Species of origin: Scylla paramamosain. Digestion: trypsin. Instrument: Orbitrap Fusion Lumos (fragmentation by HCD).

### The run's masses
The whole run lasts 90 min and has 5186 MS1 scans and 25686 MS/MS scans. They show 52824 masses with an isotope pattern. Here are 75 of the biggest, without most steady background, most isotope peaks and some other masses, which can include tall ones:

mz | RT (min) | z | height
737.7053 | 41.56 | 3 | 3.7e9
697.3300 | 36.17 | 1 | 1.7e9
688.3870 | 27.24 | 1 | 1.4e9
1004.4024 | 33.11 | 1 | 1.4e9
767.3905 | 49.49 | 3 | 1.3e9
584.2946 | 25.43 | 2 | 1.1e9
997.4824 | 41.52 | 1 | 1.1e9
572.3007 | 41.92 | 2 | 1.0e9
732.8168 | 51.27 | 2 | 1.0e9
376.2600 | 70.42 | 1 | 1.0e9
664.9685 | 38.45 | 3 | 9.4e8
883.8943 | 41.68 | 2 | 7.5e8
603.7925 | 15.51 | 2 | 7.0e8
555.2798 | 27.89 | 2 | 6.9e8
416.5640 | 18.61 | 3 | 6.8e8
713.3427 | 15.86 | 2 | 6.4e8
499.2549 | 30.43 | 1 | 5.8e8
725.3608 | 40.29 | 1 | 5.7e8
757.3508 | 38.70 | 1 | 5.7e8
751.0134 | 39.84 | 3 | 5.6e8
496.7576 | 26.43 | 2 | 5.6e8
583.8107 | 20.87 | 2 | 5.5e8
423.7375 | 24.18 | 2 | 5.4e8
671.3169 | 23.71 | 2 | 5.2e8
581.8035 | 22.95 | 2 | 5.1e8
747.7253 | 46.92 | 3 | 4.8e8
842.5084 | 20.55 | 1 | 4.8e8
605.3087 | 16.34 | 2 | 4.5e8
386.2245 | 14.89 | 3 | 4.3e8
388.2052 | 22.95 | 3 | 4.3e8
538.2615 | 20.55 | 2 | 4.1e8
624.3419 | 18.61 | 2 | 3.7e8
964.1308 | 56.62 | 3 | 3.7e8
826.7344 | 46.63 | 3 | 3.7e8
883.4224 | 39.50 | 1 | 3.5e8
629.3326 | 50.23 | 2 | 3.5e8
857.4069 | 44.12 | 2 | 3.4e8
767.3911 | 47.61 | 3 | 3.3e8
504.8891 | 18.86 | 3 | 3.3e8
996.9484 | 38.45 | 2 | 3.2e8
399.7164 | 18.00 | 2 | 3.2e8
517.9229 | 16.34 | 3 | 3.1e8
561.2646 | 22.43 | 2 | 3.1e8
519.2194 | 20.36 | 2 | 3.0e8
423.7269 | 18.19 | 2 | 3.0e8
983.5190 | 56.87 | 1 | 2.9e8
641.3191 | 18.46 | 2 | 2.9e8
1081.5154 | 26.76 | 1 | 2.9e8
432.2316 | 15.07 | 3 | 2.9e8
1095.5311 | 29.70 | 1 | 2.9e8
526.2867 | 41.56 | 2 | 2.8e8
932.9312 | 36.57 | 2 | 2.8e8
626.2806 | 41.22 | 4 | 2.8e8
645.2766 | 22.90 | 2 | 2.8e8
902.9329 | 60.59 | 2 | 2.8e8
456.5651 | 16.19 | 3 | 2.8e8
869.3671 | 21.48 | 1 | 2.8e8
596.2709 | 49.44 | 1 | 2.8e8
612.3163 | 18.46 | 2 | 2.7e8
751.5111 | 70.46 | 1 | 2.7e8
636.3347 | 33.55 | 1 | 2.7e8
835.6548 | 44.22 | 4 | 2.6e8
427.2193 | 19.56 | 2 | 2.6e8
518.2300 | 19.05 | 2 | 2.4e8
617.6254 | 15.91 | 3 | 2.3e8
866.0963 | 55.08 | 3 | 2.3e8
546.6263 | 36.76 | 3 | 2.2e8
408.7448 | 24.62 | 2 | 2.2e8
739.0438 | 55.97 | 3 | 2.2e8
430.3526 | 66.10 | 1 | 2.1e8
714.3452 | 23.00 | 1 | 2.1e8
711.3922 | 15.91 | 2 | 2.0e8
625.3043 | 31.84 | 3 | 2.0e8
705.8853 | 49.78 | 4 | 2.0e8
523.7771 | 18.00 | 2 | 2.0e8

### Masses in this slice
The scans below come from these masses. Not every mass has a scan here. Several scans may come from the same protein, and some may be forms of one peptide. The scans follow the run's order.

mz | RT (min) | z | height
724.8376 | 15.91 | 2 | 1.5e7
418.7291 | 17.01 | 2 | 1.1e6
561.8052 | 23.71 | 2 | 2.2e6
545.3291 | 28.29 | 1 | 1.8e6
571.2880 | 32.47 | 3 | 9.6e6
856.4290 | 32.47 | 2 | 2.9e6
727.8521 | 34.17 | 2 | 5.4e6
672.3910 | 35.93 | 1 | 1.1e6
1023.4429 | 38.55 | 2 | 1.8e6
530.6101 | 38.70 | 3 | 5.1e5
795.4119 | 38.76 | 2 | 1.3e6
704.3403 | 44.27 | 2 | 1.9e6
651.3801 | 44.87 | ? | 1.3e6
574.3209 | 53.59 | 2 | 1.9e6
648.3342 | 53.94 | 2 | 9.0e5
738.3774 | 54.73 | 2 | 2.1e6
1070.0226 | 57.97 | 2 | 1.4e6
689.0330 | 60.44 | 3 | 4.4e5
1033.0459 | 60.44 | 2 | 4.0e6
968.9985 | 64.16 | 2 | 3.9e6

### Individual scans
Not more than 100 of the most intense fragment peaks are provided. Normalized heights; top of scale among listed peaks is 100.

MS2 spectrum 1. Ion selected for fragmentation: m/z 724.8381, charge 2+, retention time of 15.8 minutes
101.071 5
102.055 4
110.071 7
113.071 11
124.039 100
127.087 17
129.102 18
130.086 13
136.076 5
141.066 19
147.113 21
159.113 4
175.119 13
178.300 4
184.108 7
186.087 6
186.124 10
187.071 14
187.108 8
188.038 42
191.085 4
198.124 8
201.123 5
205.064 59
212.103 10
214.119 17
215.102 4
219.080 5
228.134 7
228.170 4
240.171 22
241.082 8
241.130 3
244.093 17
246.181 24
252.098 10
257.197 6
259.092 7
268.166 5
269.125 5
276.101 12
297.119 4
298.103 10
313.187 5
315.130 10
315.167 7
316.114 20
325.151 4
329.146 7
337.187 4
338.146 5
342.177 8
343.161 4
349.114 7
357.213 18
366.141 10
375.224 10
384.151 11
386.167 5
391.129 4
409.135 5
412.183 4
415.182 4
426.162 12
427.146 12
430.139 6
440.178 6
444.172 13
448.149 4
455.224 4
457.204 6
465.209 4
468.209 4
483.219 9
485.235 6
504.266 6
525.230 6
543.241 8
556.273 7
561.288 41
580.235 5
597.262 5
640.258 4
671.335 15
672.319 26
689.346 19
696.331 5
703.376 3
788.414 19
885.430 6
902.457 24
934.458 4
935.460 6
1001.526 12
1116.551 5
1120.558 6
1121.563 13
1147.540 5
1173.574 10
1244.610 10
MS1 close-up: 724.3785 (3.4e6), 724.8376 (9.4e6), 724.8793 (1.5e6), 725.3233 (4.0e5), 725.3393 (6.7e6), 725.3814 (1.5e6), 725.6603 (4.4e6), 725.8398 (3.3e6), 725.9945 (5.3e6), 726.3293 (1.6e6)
Fragment matches: y1 +K at 147.113, y2 +V at 246.181, y3 +E at 375.224, y4 +E at 504.266, y5 +G at 561.288, y6 +Q at 689.346, y7 +V at 788.414, y8 +N at 902.457, y9 +V at 1001.526, y10 +D at 1116.551, y11 +G at 1173.574, y12 +A at 1244.610, y13^2 +M[Oxidation] at 696.331, b2 +GM[Oxidation] at 205.064, b3 +A at 276.101, b5 +GD at 448.149, y1-H2O at 129.102, y1-NH3 at 130.086, y2-H2O at 228.170, y3-H2O at 357.213, y6-H2O at 671.335, y6-NH3 at 672.319, y8-NH3 at 885.430, b2-CH4SO at 141.066, b3-CH4SO at 212.103, b4-CH4SO at 269.125, b5-CH4SO at 384.151, b5-H2O at 430.139, b6-CH4SO at 483.219, b7-CH4SO at 597.262, int. AGD at 244.093, int. QGE-H2O at 297.119, int. GEE-H2O at 298.103, int. VNV at 313.187, int. QGE at 315.130, int. GEE at 316.114, int. DVN at 329.146, int. NVQ at 342.177, int. AGDV at 343.161, int. GDVN at 386.167, int. M[Oxidation]AGD at 391.129, int. GEEV at 415.182, int. QGEE at 444.172, imm(Q) at 101.071, imm(E) at 102.055
Leading candidate: GM[Oxidation]AGDVNVQGEEVK
P(correct): 0.99
From: Fructose-1,6-bisphosphatase isozyme 2 (FBP, A0A5B9RF27)

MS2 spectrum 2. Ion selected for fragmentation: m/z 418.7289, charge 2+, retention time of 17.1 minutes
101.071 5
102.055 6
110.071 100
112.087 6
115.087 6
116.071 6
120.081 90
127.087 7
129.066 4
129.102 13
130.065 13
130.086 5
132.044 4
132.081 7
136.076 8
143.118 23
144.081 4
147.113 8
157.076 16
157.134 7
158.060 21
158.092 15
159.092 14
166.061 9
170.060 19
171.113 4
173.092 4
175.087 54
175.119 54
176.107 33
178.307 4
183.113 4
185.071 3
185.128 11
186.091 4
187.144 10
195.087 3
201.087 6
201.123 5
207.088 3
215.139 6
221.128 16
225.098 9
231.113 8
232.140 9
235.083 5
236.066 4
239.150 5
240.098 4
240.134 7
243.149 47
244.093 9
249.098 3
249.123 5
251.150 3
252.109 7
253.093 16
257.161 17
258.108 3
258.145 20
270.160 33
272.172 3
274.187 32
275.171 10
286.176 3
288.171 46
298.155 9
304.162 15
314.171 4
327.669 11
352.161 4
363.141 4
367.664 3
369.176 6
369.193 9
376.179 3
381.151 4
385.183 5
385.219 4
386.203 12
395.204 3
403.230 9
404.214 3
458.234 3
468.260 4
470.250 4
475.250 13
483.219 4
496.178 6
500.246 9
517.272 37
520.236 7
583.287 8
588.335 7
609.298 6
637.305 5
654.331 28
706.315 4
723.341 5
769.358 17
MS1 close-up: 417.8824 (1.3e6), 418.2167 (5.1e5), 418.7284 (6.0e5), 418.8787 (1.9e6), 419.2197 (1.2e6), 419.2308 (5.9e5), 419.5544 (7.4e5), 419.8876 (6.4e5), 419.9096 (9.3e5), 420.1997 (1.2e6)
Fragment matches: y1 +K at 147.113, y2 +Q at 275.171, y3 +E at 404.214, y4 +A at 475.250, y5 +L at 588.335, b2 +FT at 249.123, y1-H2O at 129.102, y1-NH3 at 130.086, y2-H2O at 257.161, y2-NH3 at 258.145, y3-H2O at 386.203, b2-H2O at 231.113, a2 at 221.128, imm(Q) at 101.071, imm(E) at 102.055, imm(F) at 120.081
Leading candidate: FTLAEQK
P(correct): 0.99
From: Fructose-1,6-bisphosphatase isozyme 2 (FBP, A0A5B9RF27)

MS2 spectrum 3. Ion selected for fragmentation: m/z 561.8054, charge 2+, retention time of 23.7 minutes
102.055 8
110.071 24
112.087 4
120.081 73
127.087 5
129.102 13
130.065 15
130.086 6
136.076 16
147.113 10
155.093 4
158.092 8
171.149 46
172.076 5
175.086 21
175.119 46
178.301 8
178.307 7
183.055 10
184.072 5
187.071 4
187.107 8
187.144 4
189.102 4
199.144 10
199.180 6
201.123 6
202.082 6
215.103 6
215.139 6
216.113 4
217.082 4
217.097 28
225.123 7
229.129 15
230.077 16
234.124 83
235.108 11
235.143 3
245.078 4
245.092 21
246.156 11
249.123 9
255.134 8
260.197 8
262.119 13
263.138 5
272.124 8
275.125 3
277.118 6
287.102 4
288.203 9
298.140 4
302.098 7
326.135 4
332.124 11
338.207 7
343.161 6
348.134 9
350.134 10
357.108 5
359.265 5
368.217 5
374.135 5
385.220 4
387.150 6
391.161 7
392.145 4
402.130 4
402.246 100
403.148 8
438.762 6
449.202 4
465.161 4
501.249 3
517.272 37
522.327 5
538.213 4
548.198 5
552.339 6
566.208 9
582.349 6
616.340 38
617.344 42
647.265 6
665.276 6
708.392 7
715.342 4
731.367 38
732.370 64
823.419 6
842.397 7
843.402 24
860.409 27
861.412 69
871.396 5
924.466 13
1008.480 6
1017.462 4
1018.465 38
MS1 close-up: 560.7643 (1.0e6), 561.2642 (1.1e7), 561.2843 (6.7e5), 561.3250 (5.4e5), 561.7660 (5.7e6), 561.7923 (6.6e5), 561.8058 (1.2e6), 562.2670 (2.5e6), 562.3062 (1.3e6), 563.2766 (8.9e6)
Fragment matches: y1 +K at 147.113, y2 +I at 260.197, y3 +V at 359.265, y4 +Y at 522.327, y6 +GE at 708.392, y7 +D at 823.419, y8 +T at 924.466, b2 +VV at 199.144, y1-H2O at 129.102, y1-NH3 at 130.086, a2 at 171.149, imm(E) at 102.055, imm(Y) at 136.076
Leading candidate: VVTDGEYVIK
P(correct): 0.90
From: cAMP-dependent protein kinase type II regulatory subunit (O3P69_009144, A0AAW0T980)
Likely also present: NFEDVDGVAR/2 at m/z 561.26, with y1 at 175.119, y2 at 246.156, b2 at 262.119, b3 at 391.161, y4 at 402.246, y5 at 517.272, y6 at 616.340, y7 at 731.367, y8 at 860.409

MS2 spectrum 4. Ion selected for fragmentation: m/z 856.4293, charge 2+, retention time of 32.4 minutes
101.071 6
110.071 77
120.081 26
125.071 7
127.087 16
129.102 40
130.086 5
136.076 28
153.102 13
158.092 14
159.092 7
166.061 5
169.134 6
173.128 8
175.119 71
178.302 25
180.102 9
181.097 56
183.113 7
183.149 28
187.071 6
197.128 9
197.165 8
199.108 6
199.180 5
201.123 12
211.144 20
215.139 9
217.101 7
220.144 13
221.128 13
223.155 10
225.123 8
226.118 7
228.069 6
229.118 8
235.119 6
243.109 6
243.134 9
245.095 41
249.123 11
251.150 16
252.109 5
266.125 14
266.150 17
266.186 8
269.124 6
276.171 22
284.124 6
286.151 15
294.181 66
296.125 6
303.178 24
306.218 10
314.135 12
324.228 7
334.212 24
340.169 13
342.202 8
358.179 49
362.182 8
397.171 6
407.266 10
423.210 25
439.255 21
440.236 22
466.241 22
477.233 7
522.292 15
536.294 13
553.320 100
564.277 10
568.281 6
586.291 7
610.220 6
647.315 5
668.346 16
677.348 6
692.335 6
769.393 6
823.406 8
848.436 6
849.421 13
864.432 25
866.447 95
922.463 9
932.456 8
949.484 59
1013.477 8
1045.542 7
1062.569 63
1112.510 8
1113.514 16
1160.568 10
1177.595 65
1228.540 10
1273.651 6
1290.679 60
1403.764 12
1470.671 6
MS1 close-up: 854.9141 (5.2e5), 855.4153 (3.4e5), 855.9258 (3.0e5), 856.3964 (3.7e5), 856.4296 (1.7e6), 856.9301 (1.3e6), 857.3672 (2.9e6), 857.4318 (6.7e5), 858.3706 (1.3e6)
Fragment matches: y1 +R at 175.119, y2 +Q at 303.178, y3 +H at 440.236, y4 +I at 553.320, y5 +D at 668.346, y6 +T at 769.393, y7 +P at 866.447, y8 +M[Oxidation] at 1013.477, b2 +M[Oxidation]P at 245.095, b3 +I at 358.179, b5 +LD at 586.291, y1-NH3 at 158.092, y2-NH3 at 286.151, y3-NH3 at 423.210, y4-NH3 at 536.294, y7-H2O at 848.436, y7-NH3 at 849.421, y8-CH4SO at 949.484, y9-CH4SO at 1062.569, y10-CH4SO at 1177.595, y11-CH4SO at 1290.679, y12-CH4SO at 1403.764, b2-CH4SO at 181.097, b3-CH4SO at 294.181, b3-H2O at 340.169, b4-CH4SO at 407.266, b5-CH4SO at 522.292, b5-H2O at 568.281, a2 at 217.101, int. PTD-H2O at 296.125, int. PTD at 314.135, int. PIL at 324.228, int. ILD at 342.202, int. PILD at 439.255, int. PTDIH at 564.277, int. PTDIHQ at 692.335, imm(Q) at 101.071, imm(H) at 110.071
Leading candidate: M[Oxidation]PILDIM[Oxidation]PTDIHQR
P(correct): 0.99
From: Fructose-1,6-bisphosphatase isozyme 2 (FBP, A0A5B9RF27)

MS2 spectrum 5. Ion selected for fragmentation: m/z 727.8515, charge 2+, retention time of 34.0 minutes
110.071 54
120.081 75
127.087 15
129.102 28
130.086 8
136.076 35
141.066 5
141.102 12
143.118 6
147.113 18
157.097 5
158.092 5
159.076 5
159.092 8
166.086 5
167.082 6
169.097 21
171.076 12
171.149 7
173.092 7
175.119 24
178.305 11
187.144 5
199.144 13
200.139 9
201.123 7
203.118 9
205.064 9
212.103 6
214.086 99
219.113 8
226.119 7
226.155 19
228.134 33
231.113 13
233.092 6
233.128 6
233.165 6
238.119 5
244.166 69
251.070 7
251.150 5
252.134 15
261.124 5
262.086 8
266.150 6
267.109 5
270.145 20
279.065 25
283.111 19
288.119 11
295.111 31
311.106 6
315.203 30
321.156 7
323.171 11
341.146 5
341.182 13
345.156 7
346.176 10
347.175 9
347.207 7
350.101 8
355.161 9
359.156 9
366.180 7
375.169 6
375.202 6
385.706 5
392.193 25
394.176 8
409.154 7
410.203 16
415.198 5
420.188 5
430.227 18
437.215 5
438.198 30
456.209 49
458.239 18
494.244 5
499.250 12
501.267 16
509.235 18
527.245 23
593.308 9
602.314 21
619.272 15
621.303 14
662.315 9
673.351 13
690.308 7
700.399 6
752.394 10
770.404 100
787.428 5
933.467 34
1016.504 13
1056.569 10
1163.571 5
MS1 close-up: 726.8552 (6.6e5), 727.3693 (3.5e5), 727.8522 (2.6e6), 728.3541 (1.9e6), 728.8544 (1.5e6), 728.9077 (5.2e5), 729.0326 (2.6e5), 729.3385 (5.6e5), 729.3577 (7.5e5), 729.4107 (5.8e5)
Fragment matches: y1 +K at 147.113, y2 +P at 244.166, y3 +A at 315.203, y4 +D at 430.227, y5 +A at 501.267, y6 +T at 602.314, y7 +A at 673.351, y8 +P at 770.404, y8^2 at 385.706, y9 +Y at 933.467, b3 +GGI at 228.134, b4 +F at 375.202, y1-H2O at 129.102, y1-NH3 at 130.086, y2-H2O at 226.155, y8-H2O at 752.394, y10-CH4SO at 1016.504, y11-CH4SO at 1163.571, y12-NH3^2 at 662.315, b5-CH4SO at 458.239, b6-CH4SO at 621.303, a3 at 200.139, a4 at 347.207, int. PAT-H2O at 252.134, int. PAT at 270.145, int. TAD at 288.119, int. PATA at 341.182, int. ADAP at 355.161, int. ATAD at 359.156, int. PATAD at 456.209, int. PATADA at 527.245, imm(F) at 120.081, imm(Y) at 136.076
Leading candidate: GGIFM[Oxidation]YPATADAPK
P(correct): 0.99
From: Fructose-1,6-bisphosphatase isozyme 2 (FBP, A0A5B9RF27)

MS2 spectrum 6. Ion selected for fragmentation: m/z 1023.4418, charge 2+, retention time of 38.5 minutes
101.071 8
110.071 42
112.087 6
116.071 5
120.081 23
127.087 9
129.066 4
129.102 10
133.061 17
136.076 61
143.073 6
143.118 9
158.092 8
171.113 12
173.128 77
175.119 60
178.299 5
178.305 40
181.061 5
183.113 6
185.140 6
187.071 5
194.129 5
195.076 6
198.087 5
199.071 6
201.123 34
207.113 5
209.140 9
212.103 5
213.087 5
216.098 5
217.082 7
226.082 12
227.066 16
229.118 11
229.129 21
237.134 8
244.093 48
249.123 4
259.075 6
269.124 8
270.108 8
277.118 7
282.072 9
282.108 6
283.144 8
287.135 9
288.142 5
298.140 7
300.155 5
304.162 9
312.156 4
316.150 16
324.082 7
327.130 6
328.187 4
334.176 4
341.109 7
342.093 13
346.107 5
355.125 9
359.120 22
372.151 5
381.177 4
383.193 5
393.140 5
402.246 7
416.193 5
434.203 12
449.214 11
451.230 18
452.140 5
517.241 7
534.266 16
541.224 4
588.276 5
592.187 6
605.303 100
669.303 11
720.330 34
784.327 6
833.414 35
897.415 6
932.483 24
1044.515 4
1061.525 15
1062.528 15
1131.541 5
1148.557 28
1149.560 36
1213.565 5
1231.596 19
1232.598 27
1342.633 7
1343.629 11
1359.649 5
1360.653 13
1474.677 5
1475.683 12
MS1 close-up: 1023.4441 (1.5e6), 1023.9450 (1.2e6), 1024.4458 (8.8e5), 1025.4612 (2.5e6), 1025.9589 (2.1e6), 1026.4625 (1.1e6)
Fragment matches: y1 +R at 175.119, y2 +E at 304.162, y3 +F at 451.230, y5 +AM[Oxidation] at 669.303, y6 +D at 784.327, y7 +L at 897.415, b2 +SL at 201.123, b3 +D at 316.150, y1-NH3 at 158.092, y2-NH3 at 287.135, y3-NH3 at 434.203, y4-CH4SO at 534.266, y5-CH4SO at 605.303, y6-CH4SO at 720.330, y7-CH4SO at 833.414, y8-CH4SO at 932.483, y9-CH4SO at 1061.525, y10-CH4SO at 1148.557, b2-H2O at 183.113, b3-H2O at 298.140, b5-H2O at 541.224, a2 at 173.128, int. LDA at 300.155, int. VLD at 328.187, int. DQD at 359.120, int. QDQ at 372.151, imm(Q) at 101.071, imm(R-NH3) at 112.087, imm(F) at 120.081, y9-CH4SO 13C at 1062.528, y10-CH4SO 13C at 1149.560
Leading candidate: SLDQDQM[Oxidation]SEVLDAM[Oxidation]FER
P(correct): 0.90
From: cAMP-dependent protein kinase type II regulatory subunit (O3P69_009144, A0AAW0T980)

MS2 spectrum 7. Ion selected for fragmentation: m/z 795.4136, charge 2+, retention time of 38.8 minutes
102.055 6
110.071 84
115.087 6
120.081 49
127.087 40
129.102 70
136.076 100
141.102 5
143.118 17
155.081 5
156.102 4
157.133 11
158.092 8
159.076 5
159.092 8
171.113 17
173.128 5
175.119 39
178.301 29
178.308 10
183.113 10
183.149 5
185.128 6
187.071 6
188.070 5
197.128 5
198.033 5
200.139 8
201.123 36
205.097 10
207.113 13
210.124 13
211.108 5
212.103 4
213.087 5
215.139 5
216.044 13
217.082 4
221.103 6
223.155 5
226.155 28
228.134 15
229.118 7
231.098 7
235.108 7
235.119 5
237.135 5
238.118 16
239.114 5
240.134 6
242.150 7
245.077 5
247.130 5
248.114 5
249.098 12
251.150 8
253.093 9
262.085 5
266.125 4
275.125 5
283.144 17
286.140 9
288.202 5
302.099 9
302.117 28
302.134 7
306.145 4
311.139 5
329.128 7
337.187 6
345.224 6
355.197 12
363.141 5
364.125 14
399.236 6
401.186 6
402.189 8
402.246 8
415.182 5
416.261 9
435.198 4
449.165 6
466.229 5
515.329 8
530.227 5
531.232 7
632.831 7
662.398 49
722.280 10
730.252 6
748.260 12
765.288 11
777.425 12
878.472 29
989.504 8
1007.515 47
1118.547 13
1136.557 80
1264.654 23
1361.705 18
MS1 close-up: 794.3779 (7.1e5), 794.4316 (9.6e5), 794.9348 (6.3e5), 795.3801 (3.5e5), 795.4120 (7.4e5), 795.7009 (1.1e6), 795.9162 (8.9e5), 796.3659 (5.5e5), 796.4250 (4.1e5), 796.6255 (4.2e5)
Fragment matches: y1 +R at 175.119, y2 +L at 288.202, y3 +G at 345.224, y4 +A at 416.261, y5 +V at 515.329, y6 +F at 662.398, y7 +D at 777.425, y8 +T at 878.472, y9 +E at 1007.515, y10 +E at 1136.557, y11 +K at 1264.654, y11^2 at 632.831, y12 +P at 1361.705, b2 +DI at 229.118, y1-NH3 at 158.092, y4-NH3 at 399.236, y9-H2O at 989.504, y10-H2O at 1118.547, b2-H2O at 211.108, a2 at 201.123, int. VAG at 228.134, int. AGL at 242.150, int. PKE-H2O at 337.187, int. PKE at 355.197, imm(E) at 102.055, imm(F) at 120.081
Leading candidate: DIPKEETDFVAGLR
P(correct): 0.99
From: Homogentisate 1,2-dioxygenase (O3P69_009501, A0AAW0SU86)

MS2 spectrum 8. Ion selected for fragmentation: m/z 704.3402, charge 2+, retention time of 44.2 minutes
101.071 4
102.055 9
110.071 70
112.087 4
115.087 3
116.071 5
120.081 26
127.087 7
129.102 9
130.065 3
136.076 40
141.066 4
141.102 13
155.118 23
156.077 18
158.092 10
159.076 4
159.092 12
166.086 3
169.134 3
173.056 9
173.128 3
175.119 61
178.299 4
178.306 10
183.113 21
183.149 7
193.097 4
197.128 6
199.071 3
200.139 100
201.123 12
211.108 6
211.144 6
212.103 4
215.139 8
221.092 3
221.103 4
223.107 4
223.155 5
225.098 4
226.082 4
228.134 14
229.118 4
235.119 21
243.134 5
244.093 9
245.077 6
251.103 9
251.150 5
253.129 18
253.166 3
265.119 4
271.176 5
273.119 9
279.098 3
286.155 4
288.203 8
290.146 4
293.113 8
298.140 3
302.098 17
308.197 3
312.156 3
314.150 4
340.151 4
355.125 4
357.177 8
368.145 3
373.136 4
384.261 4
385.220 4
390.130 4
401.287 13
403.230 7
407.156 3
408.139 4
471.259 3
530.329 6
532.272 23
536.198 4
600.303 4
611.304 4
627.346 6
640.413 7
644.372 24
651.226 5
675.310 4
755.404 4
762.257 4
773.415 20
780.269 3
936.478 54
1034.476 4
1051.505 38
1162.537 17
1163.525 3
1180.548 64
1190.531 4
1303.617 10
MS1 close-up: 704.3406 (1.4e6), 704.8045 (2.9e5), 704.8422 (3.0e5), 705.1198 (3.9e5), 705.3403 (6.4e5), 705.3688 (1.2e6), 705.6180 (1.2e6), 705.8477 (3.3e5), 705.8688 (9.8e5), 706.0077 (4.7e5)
Fragment matches: y1 +R at 175.119, y2 +L at 288.203, y3 +L at 401.287, y4 +E at 530.329, y5 +N at 644.372, y6 +E at 773.415, y7 +Y at 936.478, y8 +D at 1051.505, y9 +E at 1180.548, b2 +NI at 228.134, b3 +E at 357.177, y1-NH3 at 158.092, y2-NH3 at 271.176, y3-NH3 at 384.261, y5-NH3 at 627.346, y6-H2O at 755.404, y8-NH3 at 1034.476, y9-H2O at 1162.537, y9-NH3 at 1163.525, b2-NH3 at 211.108, b3-NH3 at 340.151, a2 at 200.139, int. IE-CO at 215.139, int. EN-H2O at 226.082, int. IE at 243.134, int. EN at 244.093, int. ED at 245.077, int. DY-CO at 251.103, int. YE-CO at 265.119, int. DY at 279.098, int. YE at 293.113, int. ENE-H2O at 355.125, int. ENE at 373.136, int. EDY-H2O at 390.130, int. YEN at 407.156, int. EDY at 408.139, int. YENE at 536.198, imm(E) at 102.055, imm(R-NH3) at 112.087, imm(Y) at 136.076
Leading candidate: NIEDYENELLR
P(correct): 0.99
From: cAMP-dependent protein kinase type II regulatory subunit (O3P69_009144, A0AAW0T980)

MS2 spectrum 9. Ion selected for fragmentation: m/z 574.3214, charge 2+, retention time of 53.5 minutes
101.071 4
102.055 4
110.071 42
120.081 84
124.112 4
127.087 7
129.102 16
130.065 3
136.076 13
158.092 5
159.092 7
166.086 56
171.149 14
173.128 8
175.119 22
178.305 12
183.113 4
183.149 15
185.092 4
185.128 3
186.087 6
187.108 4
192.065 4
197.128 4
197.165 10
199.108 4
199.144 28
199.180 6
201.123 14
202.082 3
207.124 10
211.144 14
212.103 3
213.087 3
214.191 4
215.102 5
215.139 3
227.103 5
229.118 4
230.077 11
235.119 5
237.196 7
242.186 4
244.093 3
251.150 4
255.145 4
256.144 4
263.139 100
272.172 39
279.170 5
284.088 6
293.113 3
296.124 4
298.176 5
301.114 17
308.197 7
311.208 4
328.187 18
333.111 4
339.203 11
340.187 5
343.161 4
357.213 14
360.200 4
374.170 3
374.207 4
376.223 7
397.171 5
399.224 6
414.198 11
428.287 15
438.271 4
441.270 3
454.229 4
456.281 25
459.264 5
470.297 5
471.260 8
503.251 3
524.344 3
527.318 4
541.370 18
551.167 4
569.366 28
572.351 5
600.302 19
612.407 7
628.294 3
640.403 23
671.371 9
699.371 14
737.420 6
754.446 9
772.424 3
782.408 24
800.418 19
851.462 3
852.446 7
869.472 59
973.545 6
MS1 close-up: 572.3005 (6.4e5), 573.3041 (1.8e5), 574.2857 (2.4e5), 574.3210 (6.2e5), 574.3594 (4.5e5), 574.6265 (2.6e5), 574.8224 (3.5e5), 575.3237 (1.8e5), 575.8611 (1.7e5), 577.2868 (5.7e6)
Fragment matches: y1 +F at 166.086, y2 +L at 279.170, b2 +KL at 242.186, b3 +D at 357.213, b4 +V at 456.281, b5 +L at 569.366, b6 +A at 640.403, b7 +N at 754.446, b8 +D at 869.472, b3-H2O at 339.203, b3-NH3 at 340.187, b4-H2O at 438.271, b7-NH3 at 737.420, b8-H2O at 851.462, b8-NH3 at 852.446, a2 at 214.191, a4 at 428.287, a5 at 541.370, a6 at 612.407, int. AND at 301.114, int. LDV at 328.187, int. NDL at 343.161, int. DVLA at 399.224, int. LAND at 414.198, int. LDVL at 441.270, imm(F) at 120.081
Leading candidate: KLDVLANDLF
P(correct): 0.99
From: Fructose-1,6-bisphosphatase isozyme 2 (FBP, A0A5B9RF27)

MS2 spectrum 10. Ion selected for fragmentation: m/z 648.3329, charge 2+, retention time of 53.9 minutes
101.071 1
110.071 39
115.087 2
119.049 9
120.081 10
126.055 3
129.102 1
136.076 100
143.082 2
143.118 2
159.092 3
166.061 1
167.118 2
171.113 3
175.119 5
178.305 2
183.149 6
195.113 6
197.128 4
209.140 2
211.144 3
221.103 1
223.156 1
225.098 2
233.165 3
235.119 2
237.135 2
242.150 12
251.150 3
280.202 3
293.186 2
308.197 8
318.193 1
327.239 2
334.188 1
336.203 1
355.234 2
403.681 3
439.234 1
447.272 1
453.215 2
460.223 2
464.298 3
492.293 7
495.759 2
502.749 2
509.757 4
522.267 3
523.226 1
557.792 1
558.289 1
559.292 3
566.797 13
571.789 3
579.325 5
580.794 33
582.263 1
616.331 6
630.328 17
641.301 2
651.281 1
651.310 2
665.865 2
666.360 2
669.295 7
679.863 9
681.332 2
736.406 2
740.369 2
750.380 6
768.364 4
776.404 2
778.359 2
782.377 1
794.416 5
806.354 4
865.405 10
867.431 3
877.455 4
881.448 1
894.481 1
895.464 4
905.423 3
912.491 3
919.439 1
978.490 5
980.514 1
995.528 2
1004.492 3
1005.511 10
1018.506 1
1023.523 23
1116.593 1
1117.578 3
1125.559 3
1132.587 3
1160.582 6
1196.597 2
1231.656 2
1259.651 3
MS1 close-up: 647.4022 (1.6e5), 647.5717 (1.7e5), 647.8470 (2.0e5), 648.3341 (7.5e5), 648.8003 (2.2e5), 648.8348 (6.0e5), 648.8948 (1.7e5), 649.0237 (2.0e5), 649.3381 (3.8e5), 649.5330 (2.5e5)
Fragment matches: y1 +R at 175.119, y4 +AFE at 522.267, y5 +E at 651.310, y6 +V at 750.380, y7 +D at 865.405, y8 +L at 978.490, y9 +F at 1125.559, y10 +A at 1196.597, b2 +VA at 171.113, a2 at 143.118, imm(F) at 120.081
Leading candidate: VAFLDVEAFER
P(correct): 0.90
From: cAMP-dependent protein kinase type II regulatory subunit (O3P69_009144, A0AAW0T980)

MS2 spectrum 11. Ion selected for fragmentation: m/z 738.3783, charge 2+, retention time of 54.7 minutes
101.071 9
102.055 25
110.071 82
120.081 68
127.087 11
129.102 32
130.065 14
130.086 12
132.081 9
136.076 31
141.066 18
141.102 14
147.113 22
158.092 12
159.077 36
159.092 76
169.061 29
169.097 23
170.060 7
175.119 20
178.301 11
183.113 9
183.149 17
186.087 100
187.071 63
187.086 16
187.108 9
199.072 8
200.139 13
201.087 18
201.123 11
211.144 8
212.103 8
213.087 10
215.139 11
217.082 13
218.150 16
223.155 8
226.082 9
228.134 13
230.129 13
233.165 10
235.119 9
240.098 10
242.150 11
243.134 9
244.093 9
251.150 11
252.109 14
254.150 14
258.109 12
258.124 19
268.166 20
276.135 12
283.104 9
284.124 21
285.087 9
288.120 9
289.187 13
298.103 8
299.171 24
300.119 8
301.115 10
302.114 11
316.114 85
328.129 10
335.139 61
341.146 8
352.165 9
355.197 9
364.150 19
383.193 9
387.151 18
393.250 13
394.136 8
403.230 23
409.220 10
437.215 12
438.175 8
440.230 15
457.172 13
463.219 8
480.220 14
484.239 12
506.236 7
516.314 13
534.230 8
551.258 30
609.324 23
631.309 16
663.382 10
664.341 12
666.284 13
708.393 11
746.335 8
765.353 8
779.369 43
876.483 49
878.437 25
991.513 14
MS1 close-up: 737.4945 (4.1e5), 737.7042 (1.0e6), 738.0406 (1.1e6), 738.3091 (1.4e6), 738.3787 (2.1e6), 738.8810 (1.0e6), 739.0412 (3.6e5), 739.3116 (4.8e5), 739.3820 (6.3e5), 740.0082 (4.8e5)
Fragment matches: y1 +K at 147.113, y3 +FV at 393.250, y5 +SE at 609.324, y6 +V at 708.393, y8 +PA at 876.483, y9 +D at 991.513, b2 +AN at 186.087, b3 +L at 299.171, y1-H2O at 129.102, y1-NH3 at 130.086, b2-NH3 at 169.061, a2 at 158.092, int. PAV at 268.166, int. DPA at 284.124, int. PAVS at 355.197, int. SEF at 364.150, int. DPAV at 383.193, int. VSEF at 463.219, int. PAVSE at 484.239, int. PAVSEF at 631.309, imm(E) at 102.055, imm(F) at 120.081, imm(W) at 159.092
Leading candidate: ANLWDPAVSEFVK
P(correct): 0.99
From: Fructose-1,6-bisphosphatase isozyme 2 (FBP, A0A5B9RF27)

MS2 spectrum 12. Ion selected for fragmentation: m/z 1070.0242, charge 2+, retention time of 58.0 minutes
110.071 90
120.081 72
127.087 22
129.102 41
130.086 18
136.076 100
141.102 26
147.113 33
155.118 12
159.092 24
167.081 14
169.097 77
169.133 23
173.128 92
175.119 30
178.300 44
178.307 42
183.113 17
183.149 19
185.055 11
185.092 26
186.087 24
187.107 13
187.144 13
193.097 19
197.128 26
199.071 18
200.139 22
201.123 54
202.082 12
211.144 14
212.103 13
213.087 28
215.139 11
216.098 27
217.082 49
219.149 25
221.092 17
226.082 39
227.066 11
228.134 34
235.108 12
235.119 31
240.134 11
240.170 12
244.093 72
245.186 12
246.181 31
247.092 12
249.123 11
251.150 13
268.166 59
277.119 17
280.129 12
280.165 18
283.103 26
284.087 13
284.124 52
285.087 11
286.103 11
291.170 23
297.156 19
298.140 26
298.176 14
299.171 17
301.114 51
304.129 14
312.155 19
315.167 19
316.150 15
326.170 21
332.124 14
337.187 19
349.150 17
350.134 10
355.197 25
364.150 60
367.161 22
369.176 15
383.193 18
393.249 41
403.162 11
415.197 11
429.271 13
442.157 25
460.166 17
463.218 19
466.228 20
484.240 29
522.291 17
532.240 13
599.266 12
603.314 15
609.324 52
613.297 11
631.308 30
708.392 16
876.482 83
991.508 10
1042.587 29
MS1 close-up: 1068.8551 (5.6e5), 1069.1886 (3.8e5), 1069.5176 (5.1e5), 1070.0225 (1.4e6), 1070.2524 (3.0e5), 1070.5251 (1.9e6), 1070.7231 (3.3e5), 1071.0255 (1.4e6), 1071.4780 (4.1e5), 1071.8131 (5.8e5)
Relative to scan 11, the neutral mass is about 663.29 Da heavier. Recurring here: scan 11's y1, y3, y5, y6, y8 and y9.
Fragment matches: y1 +K at 147.113, y2 +V at 246.181, y3 +F at 393.249, y4 +E at 522.291, y5 +S at 609.324, y6 +V at 708.392, y8 +PA at 876.482, y9 +D at 991.508, b2 +SL at 201.123, b3 +N at 315.167, y1-H2O at 129.102, y1-NH3 at 130.086, b2-H2O at 183.113, b3-H2O at 297.156, b3-NH3 at 298.140, a2 at 173.128, int. PAV at 268.166, int. NEG-H2O at 283.103, int. DPA at 284.124, int. ANL at 299.171, int. NEG at 301.114, int. VSE at 316.150, int. EGY-H2O at 332.124, int. YAN at 349.150, int. EGY at 350.134, int. PAVS at 355.197, int. SEF at 364.150, int. DPAV at 383.193, int. LWD at 415.197, int. VSEF at 463.218, int. PAVSE at 484.240, int. PAVSEF at 631.308, imm(F) at 120.081, imm(Y) at 136.076, imm(W) at 159.092
Leading candidate: SLNEGYANLWDPAVSEFVK
P(correct): 0.99
From: Fructose-1,6-bisphosphatase isozyme 2 (FBP, A0A5B9RF27)

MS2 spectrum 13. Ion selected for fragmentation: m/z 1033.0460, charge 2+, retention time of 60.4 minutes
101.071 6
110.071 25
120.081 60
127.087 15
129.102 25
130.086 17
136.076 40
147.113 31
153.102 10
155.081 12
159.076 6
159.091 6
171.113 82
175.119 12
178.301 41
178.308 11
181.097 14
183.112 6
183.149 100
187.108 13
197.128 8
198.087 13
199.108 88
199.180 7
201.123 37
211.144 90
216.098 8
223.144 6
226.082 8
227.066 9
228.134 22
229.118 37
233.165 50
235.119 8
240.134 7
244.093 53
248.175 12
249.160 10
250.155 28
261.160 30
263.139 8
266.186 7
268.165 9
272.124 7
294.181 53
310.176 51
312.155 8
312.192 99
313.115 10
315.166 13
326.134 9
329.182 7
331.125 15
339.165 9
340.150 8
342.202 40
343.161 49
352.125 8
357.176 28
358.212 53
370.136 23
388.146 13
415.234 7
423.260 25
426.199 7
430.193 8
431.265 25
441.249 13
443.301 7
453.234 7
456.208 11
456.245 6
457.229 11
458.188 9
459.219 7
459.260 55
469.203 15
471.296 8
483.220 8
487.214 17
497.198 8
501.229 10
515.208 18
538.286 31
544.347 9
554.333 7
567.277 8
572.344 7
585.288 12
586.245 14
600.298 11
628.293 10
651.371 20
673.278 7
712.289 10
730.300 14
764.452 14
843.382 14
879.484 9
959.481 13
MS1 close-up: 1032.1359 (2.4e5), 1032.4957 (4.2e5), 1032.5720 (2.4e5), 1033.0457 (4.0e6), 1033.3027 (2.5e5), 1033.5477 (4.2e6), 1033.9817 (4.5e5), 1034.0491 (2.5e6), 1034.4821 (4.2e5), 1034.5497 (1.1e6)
Fragment matches: y1 +K at 147.113, y2 +Y at 310.176, y3 +L at 423.260, y4 +D at 538.286, y5 +I at 651.371, y6 +I at 764.452, y7 +D at 879.484, b2 +TP at 199.108, b3 +I at 312.192, b4 +F at 459.260, b5 +L at 572.344, b10 at 959.481, y1-H2O at 129.102, y1-NH3 at 130.086, b2-H2O at 181.097, b3-H2O at 294.181, b4-H2O at 441.249, b5-H2O at 554.333, a2 at 171.113, a4 at 431.265, a5 at 544.347, int. GSA-H2O at 198.087, int. GSA at 216.098, int. AGD at 244.093, int. GDV at 272.124, int. LGSA at 329.182, int. SAGD at 331.125, int. DII at 342.202, int. DVQ at 343.161, int. QDI at 357.176, int. PIF at 358.212, int. VQDI at 456.245, int. DIID at 457.229, int. DVQD at 458.188, int. PIFL at 471.296, imm(Q) at 101.071, imm(F) at 120.081, imm(Y) at 136.076
Leading candidate: TPIFLGSAGDVQDIIDLYK
P(correct): 0.99
From: Fructose-1,6-bisphosphatase isozyme 2 (FBP, A0A5B9RF27)

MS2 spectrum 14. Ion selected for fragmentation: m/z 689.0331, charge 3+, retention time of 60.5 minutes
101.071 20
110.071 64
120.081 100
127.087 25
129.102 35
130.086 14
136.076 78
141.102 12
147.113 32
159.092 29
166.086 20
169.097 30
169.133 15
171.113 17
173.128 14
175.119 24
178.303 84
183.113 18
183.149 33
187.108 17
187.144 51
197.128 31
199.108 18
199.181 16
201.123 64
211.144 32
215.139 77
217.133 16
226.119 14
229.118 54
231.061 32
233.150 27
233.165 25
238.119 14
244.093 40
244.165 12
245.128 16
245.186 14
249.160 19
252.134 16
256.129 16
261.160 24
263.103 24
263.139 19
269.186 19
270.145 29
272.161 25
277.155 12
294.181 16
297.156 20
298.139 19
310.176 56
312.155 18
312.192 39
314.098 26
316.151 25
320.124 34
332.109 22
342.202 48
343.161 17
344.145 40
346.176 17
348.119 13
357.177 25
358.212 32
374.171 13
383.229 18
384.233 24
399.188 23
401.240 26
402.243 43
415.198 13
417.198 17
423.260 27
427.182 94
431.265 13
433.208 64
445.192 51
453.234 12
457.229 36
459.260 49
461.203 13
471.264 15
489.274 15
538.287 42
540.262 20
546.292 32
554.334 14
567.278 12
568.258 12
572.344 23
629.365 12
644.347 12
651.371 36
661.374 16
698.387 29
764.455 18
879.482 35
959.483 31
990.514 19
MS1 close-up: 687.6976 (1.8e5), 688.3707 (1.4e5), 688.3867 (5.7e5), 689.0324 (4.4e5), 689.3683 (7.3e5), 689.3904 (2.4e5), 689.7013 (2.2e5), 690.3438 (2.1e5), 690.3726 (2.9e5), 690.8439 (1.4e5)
Same neutral mass as scan 13, in a different charge state and at about the same time. Recurring here: that scan's b10, y1, y2, y3, y4, y5, y6 and y7.
Fragment matches: y1 +K at 147.113, y2 +Y at 310.176, y3 +L at 423.260, y4 +D at 538.287, y5 +I at 651.371, y6 +I at 764.455, y7 +D at 879.482, b2 +TP at 199.108, b3 +I at 312.192, b4 +F at 459.260, b5 +L at 572.344, b6 +G at 629.365, b10 at 959.483, y1-H2O at 129.102, y1-NH3 at 130.086, y8-NH3 at 990.514, b3-H2O at 294.181, b5-H2O at 554.334, b7-H2O at 698.387, a2 at 171.113, a4 at 431.265, int. AGD at 244.093, int. DII at 342.202, int. DVQ at 343.161, int. QDI at 357.177, int. PIF at 358.212, int. DIID at 457.229, imm(Q) at 101.071, imm(F) at 120.081, imm(Y) at 136.076
Leading candidate: TPIFLGSAGDVQDIIDLYK
P(correct): 0.99
From: Fructose-1,6-bisphosphatase isozyme 2 (FBP, A0A5B9RF27)

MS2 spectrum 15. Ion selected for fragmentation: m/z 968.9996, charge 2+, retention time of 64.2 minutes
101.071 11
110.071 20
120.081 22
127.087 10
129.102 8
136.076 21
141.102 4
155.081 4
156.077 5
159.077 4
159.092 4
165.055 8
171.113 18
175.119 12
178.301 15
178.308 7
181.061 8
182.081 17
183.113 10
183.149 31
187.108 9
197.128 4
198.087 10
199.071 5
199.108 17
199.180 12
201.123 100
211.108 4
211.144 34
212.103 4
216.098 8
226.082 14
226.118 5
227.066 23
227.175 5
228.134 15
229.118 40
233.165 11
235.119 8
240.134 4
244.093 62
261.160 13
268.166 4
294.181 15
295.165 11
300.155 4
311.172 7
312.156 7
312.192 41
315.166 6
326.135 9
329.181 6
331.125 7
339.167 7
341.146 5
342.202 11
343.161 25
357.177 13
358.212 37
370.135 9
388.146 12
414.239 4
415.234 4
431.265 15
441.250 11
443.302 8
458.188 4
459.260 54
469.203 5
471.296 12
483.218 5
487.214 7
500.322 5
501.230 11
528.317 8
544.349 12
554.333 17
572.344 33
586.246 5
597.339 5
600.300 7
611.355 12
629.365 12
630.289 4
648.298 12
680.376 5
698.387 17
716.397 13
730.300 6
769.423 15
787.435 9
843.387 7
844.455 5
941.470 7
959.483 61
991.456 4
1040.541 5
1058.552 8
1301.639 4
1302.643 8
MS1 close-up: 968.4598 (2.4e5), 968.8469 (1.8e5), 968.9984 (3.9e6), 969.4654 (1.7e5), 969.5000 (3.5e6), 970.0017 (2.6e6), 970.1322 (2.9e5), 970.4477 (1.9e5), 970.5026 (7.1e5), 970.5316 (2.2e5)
Relative to scan 13, this peptide measures about 128.09 Da lighter. The peaks in common include that scan's b2, b3, b4, b5 and b10. Moved by the same mass: that scan's y2 to 182.081 (y1 here), y3 to 295.165 (y2 here).
Fragment matches: y1 +Y at 182.081, y2 +L at 295.165, b2 +TP at 199.108, b3 +I at 312.192, b4 +F at 459.260, b5 +L at 572.344, b6 +G at 629.365, b7 +S at 716.397, b8 +A at 787.435, b9 +G at 844.455, b10 +D at 959.483, b11 +V at 1058.552, b13 +QD at 1301.639, b3-H2O at 294.181, b4-H2O at 441.250, b5-H2O at 554.333, b6-H2O at 611.355, b7-H2O at 698.387, b8-H2O at 769.423, b10-H2O at 941.470, b11-H2O at 1040.541, a2 at 171.113, a4 at 431.265, a5 at 544.349, int. GSA-H2O at 198.087, int. GSA at 216.098, int. AGD at 244.093, int. LGSA at 329.181, int. SAGD at 331.125, int. DII at 342.202, int. DVQ at 343.161, int. QDI at 357.177, int. PIF at 358.212, int. DVQD at 458.188, int. PIFL at 471.296, int. PIFLG at 528.317, imm(Q) at 101.071, imm(F) at 120.081, imm(Y) at 136.076
Leading candidate: TPIFLGSAGDVQDIIDLY
P(correct): 0.99
From: Fructose-1,6-bisphosphatase isozyme 2 (FBP, A0A5B9RF27)

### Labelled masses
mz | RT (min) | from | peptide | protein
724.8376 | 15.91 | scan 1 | GM[Oxidation]AGDVNVQGEEVK | FBP
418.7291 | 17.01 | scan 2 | FTLAEQK | FBP
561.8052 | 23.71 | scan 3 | VVTDGEYVIK | cAMP-dependent protein kinase type II regulatory subunit (A0AAW0T980)
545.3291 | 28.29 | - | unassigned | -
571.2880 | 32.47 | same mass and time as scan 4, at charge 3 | M[Oxidation]PILDIM[Oxidation]PTDIHQR | FBP
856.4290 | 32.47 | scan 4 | M[Oxidation]PILDIM[Oxidation]PTDIHQR | FBP
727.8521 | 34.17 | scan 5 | GGIFM[Oxidation]YPATADAPK | FBP
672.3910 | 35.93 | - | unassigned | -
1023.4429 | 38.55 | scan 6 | SLDQDQM[Oxidation]SEVLDAM[Oxidation]FER | cAMP-dependent protein kinase type II regulatory subunit (A0AAW0T980)
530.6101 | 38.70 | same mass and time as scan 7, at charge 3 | DIPKEETDFVAGLR | Homogentisate 1,2-dioxygenase (A0AAW0SU86)
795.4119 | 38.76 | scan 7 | DIPKEETDFVAGLR | Homogentisate 1,2-dioxygenase (A0AAW0SU86)
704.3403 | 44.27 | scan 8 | NIEDYENELLR | cAMP-dependent protein kinase type II regulatory subunit (A0AAW0T980)
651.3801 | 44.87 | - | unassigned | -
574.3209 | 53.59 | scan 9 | KLDVLANDLF | FBP
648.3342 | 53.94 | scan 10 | VAFLDVEAFER | cAMP-dependent protein kinase type II regulatory subunit (A0AAW0T980)
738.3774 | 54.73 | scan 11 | ANLWDPAVSEFVK | FBP
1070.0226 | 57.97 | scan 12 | SLNEGYANLWDPAVSEFVK | FBP
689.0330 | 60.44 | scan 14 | TPIFLGSAGDVQDIIDLYK | FBP
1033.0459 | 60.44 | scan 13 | TPIFLGSAGDVQDIIDLYK | FBP
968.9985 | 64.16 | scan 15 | TPIFLGSAGDVQDIIDLY | FBP

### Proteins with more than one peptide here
- Scans 1, 2, 4, 5, 9, 11, 12, 13, 14 and 15: 9 peptides of Fructose-1,6-bisphosphatase isozyme 2 (FBP, A0A5B9RF27). These scans cover residues 18-24, 61-84, 214-232, 258-271 and 299-331 of its 335 residues.
- Scans 3, 6, 8 and 10: 4 peptides of cAMP-dependent protein kinase type II regulatory subunit (O3P69_009144, A0AAW0T980). These scans cover residues 141-167, 353-363 and 375-385 of its 397 residues.